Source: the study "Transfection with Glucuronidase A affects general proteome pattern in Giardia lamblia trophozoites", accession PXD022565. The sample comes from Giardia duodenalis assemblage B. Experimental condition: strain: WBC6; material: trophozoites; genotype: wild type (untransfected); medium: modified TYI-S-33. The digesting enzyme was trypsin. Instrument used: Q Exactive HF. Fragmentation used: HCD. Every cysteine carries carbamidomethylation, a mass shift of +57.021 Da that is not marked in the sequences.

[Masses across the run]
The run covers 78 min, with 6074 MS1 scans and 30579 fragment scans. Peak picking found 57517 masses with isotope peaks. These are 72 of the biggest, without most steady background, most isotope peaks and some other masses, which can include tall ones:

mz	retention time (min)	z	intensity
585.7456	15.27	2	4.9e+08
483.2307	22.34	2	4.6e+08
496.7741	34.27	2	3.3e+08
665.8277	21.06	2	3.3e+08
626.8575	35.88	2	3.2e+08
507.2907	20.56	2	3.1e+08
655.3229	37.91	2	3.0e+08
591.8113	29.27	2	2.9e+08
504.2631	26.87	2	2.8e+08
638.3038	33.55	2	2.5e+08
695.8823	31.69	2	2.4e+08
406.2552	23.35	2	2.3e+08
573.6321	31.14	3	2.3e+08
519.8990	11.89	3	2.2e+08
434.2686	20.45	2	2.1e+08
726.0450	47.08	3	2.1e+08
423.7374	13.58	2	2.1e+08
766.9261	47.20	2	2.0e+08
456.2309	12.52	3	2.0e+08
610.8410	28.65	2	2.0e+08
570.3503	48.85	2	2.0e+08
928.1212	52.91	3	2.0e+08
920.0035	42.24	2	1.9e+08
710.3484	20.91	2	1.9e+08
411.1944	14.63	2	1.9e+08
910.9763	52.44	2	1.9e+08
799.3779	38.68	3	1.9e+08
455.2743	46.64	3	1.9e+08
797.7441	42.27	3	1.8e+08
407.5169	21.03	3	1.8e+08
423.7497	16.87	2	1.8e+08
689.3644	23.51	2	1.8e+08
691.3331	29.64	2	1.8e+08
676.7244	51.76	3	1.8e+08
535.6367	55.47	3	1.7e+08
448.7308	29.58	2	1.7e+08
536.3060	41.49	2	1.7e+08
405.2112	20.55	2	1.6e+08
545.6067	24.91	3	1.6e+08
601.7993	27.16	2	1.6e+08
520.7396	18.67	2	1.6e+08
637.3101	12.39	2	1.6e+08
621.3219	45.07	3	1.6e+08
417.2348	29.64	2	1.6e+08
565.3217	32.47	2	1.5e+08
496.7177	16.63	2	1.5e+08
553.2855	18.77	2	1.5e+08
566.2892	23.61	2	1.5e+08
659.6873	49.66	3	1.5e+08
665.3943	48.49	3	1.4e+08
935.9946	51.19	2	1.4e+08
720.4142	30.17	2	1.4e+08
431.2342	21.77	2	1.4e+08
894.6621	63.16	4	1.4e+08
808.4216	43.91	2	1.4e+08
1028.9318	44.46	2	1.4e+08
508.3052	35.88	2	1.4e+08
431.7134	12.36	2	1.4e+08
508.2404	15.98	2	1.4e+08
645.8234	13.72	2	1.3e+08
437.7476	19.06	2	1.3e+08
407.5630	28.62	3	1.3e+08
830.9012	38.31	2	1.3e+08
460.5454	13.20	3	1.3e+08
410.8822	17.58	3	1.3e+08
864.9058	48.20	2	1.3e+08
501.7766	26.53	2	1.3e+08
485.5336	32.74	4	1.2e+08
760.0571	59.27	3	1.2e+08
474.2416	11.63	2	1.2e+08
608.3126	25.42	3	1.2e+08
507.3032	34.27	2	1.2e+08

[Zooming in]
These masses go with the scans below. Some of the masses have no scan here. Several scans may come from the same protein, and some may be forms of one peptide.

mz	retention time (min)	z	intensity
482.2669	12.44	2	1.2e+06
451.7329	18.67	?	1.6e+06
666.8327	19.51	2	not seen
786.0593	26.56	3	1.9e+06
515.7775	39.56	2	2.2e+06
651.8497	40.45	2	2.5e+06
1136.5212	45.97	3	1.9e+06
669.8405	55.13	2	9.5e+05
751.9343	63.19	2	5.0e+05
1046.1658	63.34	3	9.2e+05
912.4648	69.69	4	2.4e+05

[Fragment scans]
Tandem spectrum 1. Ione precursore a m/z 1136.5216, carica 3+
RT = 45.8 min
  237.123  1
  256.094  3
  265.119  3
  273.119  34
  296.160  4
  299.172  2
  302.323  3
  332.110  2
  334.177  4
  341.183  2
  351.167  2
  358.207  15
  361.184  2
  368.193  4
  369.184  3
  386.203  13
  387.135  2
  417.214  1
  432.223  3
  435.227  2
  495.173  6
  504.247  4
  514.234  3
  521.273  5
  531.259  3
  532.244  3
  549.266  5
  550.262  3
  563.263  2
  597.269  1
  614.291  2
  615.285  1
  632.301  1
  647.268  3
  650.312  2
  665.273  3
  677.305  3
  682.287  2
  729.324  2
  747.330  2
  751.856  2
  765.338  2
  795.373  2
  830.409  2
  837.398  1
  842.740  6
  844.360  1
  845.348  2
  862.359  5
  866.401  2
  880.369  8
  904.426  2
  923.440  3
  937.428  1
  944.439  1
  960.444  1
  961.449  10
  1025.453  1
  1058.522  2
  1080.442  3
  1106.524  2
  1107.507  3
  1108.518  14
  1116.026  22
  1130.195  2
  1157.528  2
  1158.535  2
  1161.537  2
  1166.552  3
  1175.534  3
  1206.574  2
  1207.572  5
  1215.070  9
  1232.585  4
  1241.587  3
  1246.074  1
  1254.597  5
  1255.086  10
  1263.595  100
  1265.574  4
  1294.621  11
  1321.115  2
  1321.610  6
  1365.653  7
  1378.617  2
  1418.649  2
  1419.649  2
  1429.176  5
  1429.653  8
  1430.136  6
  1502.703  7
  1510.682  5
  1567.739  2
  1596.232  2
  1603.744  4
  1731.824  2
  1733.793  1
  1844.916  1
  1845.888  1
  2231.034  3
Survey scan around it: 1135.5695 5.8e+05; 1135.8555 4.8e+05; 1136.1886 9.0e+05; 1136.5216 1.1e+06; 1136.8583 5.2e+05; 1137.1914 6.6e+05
Peak annotations:
- y23^2+, 1263.595
- b3, 273.119
- y20^2+, 1116.026
- a4, 358.207
- y10, 1108.518
- b4, 386.203
- y12, 1294.621
- y23-17^2+, 1255.086
- y9, 961.449
- y22^2+, 1215.070
- b8, 880.369
- y13, 1365.653
- y14, 1502.703
- YTDD internal, 495.173
- y24^2+ 13C, 1321.610
- b5, 549.266
- b8-18, 862.359
- y11, 1207.572
- a5, 521.273
- y23-18^2+, 1254.597
- y26^2+, 1429.176
- y27^2+, 1510.682
- y15, 1603.744
- PPT internal, 296.160
- b4-18, 368.193
- GLY internal, 334.177
- y20-17^2+, 1107.507
- y6, 677.305
- b5-18, 531.259
- YT internal, 265.119
- b5-17, 532.244
- y21^2+, 1166.552
- y4, 432.223
- b11, 1175.534
- y20, 2231.034
- b3-17, 256.094
- y16, 1731.824
- y24^2+, 1321.115
- y5, 563.263
- b11-18 13C, 1158.535
- b11-18, 1157.528
- b7, 765.338
- p-17^3+, 1130.195
- y16^2+, 866.401
- b7-18, 747.330
- PPTPCE internal, 682.287
- y25^2+, 1378.617
- y8, 904.426
- GLYT internal, 435.227
- PCE internal, 387.135
- y3, 361.184
- QGL internal, 299.172
- y22-17^2+, 1206.574
- PCELQT internal, 729.324
- TDD internal, 332.110
- y14^2+, 751.856
- b6, 650.312
- YT-28 internal, 237.123
- y9-17, 944.439
- b6-18, 632.301
- y17, 1844.916
Candidate sequences:
  SQGLYTDDPPTPCELQTHASVFGNLNMAEGR as its M+2 isotope	99%

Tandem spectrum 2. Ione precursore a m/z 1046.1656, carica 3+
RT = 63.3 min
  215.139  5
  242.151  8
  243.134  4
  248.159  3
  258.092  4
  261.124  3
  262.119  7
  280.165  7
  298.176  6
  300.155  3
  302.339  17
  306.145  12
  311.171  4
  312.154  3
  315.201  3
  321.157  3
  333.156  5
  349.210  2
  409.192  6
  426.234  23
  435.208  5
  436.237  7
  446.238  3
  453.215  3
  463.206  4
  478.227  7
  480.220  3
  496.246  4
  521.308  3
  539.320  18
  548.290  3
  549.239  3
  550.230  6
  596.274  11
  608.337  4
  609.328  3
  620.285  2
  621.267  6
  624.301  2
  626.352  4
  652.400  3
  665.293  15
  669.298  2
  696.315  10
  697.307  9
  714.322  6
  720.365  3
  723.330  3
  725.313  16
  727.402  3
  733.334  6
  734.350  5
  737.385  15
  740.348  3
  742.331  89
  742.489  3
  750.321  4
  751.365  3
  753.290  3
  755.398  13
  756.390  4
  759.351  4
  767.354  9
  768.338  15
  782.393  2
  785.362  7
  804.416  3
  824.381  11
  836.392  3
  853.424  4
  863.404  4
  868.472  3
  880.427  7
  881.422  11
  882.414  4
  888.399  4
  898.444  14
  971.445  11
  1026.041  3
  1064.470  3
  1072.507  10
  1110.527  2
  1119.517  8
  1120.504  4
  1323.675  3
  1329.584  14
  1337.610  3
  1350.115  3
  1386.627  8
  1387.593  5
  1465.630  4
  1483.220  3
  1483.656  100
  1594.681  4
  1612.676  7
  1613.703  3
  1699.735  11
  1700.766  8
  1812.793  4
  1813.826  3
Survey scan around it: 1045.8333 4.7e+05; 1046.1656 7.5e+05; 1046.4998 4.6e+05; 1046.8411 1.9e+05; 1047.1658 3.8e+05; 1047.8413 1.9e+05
Peak annotations:
- y13, 1483.656
- y13^2+, 742.331
- PSLQ internal, 426.234
- PSLQL internal, 539.320
- y6, 725.313
- b7-17, 768.338
- y11^2+, 665.293
- y11, 1329.584
- b8, 898.444
- b3, 306.145
- y5, 596.274
- y15, 1699.735
- b8-17, 881.422
- y8, 971.445
- y7, 824.381
- y9, 1072.507
- b6-18, 696.315
- b7-18, 767.354
- b6-17, 697.307
- LQ internal, 242.151
- y12, 1386.627
- y20^2+, 1119.517
- FN internal, 262.119
- b8-18, 880.427
- y4, 436.237
- LPS-18 internal, 280.165
- b7, 785.362
- y14, 1612.676
- b6, 714.322
- LPS internal, 298.176
- b5-17, 550.230
- y13-18^2+, 733.334
- NFA internal, 333.156
- b4-18, 435.208
- y14-18, 1594.681
- y13-18, 1465.630
- y16, 1812.793
- PC internal, 258.092
- PSLQLS internal, 626.352
- b5-18, 549.239
- y2, 248.159
- NFAL internal, 446.238
- b12, 1323.675
- b4, 453.215
- y20-18^2+, 1110.527
- y3, 349.210
Candidate sequences:
  SAFFNFALPSLQLSEPGPCTFVECSTTK as its M+1 isotope	99%

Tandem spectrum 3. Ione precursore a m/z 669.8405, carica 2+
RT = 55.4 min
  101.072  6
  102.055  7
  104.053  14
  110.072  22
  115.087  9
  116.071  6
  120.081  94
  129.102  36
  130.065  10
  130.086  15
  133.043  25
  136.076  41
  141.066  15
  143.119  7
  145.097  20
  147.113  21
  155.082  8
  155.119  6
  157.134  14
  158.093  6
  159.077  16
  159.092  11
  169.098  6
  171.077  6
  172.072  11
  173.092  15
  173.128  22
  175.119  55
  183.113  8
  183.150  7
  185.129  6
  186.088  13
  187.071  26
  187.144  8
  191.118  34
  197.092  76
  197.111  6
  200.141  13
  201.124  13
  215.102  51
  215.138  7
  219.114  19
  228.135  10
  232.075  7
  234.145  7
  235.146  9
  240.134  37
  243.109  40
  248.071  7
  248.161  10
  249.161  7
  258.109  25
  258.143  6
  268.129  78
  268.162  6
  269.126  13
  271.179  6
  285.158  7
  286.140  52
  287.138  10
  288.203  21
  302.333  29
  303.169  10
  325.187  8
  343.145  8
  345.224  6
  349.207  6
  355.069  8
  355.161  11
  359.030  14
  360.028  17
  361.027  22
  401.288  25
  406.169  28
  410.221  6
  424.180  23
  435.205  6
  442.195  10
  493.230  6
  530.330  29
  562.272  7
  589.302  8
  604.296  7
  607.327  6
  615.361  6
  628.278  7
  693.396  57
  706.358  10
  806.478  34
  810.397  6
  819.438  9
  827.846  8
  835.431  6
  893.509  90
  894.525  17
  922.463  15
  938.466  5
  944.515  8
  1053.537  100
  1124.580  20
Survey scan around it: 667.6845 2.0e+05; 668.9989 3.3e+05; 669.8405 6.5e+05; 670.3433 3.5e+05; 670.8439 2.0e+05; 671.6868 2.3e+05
Peak annotations:
- y8, 1053.537
- y7, 893.509
- b3-18, 268.129
- b2-18, 197.092
- y5, 693.396
- y1, 175.119
- b3, 286.140
- b2, 215.102
- imm Y, 136.076
- y6, 806.478
- y4, 530.330
- y3, 401.288
- imm C(cam), 133.043
- SL-28 internal, 173.128
- y2, 288.203
- y9, 1124.580
- TA-28 internal, 145.097
- TA internal, 173.092
- SL internal, 201.124
- TA-18 internal, 155.082
- SL-18 internal, 183.113
- imm E, 102.055
- CS internal, 248.071
- b6-18, 628.278
- AC internal, 232.075
- a3, 258.143
- y1-17, 158.093
- y2-17, 271.179
- SLYE internal, 493.230
Candidate sequences:
  (+42.01)-ATACSLYELLR	99%

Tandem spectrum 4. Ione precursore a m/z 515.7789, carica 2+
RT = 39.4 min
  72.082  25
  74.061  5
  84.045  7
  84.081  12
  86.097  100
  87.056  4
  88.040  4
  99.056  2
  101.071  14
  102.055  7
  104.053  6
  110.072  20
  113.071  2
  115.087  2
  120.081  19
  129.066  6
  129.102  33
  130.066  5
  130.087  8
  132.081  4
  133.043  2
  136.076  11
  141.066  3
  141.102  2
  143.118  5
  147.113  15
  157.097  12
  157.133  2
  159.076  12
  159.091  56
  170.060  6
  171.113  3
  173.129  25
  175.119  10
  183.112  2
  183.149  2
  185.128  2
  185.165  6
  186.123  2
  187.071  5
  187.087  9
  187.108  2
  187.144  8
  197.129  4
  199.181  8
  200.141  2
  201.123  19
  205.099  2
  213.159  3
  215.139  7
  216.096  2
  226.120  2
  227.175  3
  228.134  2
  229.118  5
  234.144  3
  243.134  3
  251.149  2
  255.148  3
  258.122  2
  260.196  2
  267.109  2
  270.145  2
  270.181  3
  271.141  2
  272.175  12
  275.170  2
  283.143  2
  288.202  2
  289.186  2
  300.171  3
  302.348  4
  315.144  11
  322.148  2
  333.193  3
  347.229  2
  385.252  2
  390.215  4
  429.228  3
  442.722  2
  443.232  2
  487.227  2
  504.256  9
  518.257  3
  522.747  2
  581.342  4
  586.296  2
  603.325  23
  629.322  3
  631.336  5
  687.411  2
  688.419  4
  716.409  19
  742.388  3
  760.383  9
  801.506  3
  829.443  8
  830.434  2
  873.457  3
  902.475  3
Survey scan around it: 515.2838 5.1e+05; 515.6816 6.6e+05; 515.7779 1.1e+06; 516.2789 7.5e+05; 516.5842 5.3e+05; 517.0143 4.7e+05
Peak annotations:
- imm L/I, 86.097
- imm W, 159.091
- y1-18, 129.102
- imm V, 72.082
- y5, 603.325
- y6, 716.409
- y1, 147.113
- a2, 101.071
- WI-28 internal, 272.175
- imm K-17, 84.081
- b3, 315.144
- y4, 504.256
- y1-17, 130.087
- b2, 129.066
- IV-28 internal, 185.165
- y3, 390.215
- imm N, 87.056
- y2, 333.193
- WI internal, 300.171
- IV internal, 213.159
- y5-17, 586.296
- y7-17^2+, 443.232
- y4-17, 487.227
- AW internal, 258.122
- VNG internal, 271.141
Candidate sequences:
  GAWIVNGWK	99%

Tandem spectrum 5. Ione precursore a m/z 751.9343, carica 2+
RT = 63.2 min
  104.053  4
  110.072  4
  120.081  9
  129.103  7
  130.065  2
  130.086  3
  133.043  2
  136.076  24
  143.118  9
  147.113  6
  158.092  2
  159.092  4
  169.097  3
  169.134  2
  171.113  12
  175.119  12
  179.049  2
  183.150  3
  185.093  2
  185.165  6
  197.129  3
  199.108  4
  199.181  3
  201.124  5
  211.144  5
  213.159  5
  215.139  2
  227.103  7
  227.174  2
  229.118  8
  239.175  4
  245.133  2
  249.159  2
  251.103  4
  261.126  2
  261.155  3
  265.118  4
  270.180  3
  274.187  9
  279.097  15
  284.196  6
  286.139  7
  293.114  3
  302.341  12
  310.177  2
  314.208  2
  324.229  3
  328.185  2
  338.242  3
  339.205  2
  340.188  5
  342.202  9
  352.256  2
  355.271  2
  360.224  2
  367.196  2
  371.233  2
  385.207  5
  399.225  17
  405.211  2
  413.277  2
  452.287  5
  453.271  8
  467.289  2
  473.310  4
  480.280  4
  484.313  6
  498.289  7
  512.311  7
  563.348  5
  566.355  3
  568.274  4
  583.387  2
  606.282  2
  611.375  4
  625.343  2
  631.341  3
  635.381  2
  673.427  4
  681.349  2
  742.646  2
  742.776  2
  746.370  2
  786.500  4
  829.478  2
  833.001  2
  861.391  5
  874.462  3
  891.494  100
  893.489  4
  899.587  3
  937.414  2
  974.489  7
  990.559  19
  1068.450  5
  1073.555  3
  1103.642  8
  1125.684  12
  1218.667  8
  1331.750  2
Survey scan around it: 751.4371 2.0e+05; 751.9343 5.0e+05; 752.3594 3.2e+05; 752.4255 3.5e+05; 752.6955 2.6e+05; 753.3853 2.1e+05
Peak annotations:
- y7, 891.494
- imm Y, 136.076
- y8, 990.559
- b4, 399.225
- b2, 171.113
- y1, 175.119
- LLD internal, 342.202
- a2, 143.118
- y10, 1218.667
- LD internal, 229.118
- y9, 1103.642
- b5, 512.311
- b3, 284.196
- a5, 484.313
- LV-28 internal, 185.165
- LD-28 internal, 201.124
- LV internal, 213.159
- PL internal, 211.144
- YT internal, 265.118
- y4, 568.274
- b6, 611.375
- PL-28 internal, 183.150
- y7-17, 874.462
- LL-28 internal, 199.181
- PLL internal, 324.229
- VP internal, 197.129
- y5, 681.349
- LL internal, 227.174
- y11, 1331.750
- y3, 405.211
- DLV internal, 328.185
- VP-28 internal, 169.134
- y1-17, 158.092
Candidate sequences:
  GLLDLVPLLYTER as its M+1 isotope	99%

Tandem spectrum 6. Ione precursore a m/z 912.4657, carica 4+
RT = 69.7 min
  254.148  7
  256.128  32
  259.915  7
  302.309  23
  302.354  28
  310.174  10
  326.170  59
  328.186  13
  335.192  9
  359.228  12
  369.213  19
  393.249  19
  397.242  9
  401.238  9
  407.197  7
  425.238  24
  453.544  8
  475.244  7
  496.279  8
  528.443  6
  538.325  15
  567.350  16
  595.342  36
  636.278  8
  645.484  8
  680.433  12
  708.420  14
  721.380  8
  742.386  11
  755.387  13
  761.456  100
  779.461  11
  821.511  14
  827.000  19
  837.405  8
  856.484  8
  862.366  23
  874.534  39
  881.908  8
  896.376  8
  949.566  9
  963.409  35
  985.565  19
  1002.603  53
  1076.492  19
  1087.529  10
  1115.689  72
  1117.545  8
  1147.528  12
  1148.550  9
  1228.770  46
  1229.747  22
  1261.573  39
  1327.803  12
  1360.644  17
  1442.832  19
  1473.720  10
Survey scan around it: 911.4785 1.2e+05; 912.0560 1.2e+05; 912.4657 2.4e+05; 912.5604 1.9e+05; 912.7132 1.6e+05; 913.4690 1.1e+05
Peak annotations:
- y11, 1261.573
- y8, 963.409
- b3-18, 256.128
- y7, 862.366
- y9, 1076.492
- b4-18, 369.213
- y12, 1360.644
- y10, 1147.528
- y2, 310.174
- y13, 1473.720
Candidate sequences:
  VSSILDFDDGLVQKVDELQALVNALTGENDHYK as its M+1 isotope	80%
  VSSILDFDDGLVQKVDELQ(+0.98)ALVNALTGENDHYK	5%
The 1 Da shift has two readings: isotope or deamidation.

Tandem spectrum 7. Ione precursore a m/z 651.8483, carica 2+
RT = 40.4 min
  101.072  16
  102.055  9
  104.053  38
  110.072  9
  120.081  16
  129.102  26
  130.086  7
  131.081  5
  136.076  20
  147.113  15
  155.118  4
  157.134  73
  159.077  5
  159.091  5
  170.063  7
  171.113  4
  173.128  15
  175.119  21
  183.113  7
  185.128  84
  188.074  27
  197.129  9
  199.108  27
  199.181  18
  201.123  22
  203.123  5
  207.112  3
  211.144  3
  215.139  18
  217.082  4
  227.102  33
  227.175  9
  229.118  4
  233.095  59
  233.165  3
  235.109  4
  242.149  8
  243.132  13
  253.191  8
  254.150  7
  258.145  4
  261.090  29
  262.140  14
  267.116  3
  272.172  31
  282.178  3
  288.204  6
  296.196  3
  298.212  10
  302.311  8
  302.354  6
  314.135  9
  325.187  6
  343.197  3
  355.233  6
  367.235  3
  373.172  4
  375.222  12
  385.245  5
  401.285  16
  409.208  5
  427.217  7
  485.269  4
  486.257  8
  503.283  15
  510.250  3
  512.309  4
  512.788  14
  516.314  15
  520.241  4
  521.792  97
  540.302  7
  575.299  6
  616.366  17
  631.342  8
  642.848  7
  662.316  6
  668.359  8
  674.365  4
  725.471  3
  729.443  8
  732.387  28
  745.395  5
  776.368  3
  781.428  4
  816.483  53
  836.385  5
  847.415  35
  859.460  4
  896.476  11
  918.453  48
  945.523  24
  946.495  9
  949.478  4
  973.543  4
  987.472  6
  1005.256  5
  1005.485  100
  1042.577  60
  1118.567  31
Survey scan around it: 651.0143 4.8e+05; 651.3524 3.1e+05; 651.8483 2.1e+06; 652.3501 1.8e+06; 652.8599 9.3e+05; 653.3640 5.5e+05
Peak annotations:
- y9, 1005.485
- b2, 185.128
- a2, 157.134
- y8, 918.453
- y7, 847.415
- y10, 1118.567
- y6, 732.387
- y1, 175.119
- y3, 401.285
- y4, 516.314
- b3, 298.212
- y5, 631.342
- p-18^2+, 642.848
- y2, 288.204
- y9-18, 987.472
- b4, 385.245
- b4-18, 367.235
Candidate sequences:
  ALLSADTDDLLR	99%

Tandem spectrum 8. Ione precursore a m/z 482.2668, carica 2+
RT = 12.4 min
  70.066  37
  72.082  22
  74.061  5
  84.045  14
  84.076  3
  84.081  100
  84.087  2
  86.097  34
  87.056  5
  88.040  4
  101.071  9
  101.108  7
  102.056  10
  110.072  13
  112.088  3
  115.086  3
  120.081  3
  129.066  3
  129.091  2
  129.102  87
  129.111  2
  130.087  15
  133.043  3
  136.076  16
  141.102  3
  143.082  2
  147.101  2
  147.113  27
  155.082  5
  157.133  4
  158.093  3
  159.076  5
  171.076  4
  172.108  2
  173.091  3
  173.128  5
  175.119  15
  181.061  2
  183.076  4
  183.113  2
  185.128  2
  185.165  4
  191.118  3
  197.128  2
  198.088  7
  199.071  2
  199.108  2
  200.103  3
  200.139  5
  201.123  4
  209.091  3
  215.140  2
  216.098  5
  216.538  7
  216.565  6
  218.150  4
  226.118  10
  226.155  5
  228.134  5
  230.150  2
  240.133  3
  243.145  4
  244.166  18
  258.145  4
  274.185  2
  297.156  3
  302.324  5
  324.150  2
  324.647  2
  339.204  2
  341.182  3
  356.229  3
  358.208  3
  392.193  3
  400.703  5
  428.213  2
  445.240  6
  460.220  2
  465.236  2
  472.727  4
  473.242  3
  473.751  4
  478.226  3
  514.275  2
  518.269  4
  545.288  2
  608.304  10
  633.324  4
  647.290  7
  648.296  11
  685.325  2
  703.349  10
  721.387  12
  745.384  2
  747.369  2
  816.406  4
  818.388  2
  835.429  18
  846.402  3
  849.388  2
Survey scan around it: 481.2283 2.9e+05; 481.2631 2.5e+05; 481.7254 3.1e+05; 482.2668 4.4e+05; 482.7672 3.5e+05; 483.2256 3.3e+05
Peak annotations:
- imm K-17, 84.081
- y1-18, 129.102
- imm P, 70.066
- imm L/I, 86.097
- y1, 147.113
- y2, 244.166
- y7, 835.429
- imm Y, 136.076
- y1-17, 130.087
- y6, 721.387
- b2-17, 226.118
- y5, 608.304
- a1, 101.108
- y4, 445.240
- b7-17^2+, 400.703
- y2-18, 226.155
- imm N, 87.056
- p-17^2+, 473.751
- b2, 243.145
- y3-17, 341.182
- b3, 356.229
- y3, 358.208
- NIYS internal, 478.226
- b3-17, 339.204
- y4-17, 428.213
Candidate sequences:
  KNIYSNPK	99%

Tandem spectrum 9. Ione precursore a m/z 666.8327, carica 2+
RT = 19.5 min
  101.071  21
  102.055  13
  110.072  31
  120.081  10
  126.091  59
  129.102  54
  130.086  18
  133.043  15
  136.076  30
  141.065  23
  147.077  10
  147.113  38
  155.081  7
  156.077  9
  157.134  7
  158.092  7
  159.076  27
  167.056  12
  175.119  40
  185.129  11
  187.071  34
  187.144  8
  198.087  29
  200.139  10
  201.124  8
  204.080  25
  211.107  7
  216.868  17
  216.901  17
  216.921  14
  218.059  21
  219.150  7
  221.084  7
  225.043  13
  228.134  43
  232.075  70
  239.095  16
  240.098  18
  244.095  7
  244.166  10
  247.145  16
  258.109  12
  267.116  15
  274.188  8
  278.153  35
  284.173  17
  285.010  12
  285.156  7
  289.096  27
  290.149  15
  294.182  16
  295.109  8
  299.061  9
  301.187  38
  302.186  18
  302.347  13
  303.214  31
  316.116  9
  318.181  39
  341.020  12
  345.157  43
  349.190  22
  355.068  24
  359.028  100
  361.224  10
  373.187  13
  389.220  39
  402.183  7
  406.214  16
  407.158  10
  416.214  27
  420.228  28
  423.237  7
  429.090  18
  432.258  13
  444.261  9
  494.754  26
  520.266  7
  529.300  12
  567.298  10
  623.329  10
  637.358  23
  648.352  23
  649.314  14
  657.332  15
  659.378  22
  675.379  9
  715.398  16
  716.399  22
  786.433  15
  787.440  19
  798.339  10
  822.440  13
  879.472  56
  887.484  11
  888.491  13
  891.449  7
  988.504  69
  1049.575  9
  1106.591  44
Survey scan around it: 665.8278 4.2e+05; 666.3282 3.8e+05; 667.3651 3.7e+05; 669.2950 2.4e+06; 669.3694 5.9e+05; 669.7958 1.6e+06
Peak annotations:
- b2, 232.075
- y9, 988.504
- b3, 345.157
- y1, 175.119
- y2, 303.214
- y9^2+, 494.754
- a2, 204.080
- a1, 133.043
- b8-18, 798.339
- y6, 675.379
- y8, 891.449
- y1-17, 158.092
Candidate sequences:
  CALPTDSAVDKR	99%
Likely also present: GEEQTASVIDGPK/2 at m/z 665.83, with y1 147.113, b2 187.071, y2 244.166, y3 301.187, b3 316.116, y4 416.214, y5 529.300, y7 715.398, y8 786.433, y9 887.484

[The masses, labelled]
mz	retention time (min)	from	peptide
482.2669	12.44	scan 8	KNIYSNPK
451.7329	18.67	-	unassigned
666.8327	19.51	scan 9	CALPTDSAVDKR
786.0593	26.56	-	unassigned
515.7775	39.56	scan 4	GAWIVNGWK
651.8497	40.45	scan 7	ALLSADTDDLLR
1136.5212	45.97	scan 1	SQGLYTDDPPTPCELQTHASVFGNLNMAEGR as its M+2 isotope
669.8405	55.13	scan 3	(+42.01)-ATACSLYELLR
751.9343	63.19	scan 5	GLLDLVPLLYTER as its M+1 isotope
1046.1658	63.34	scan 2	SAFFNFALPSLQLSEPGPCTFVECSTTK as its M+1 isotope
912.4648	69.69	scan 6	VSSILDFDDGLVQKVDELQALVNALTGENDHYK as its M+1 isotope (uncertain)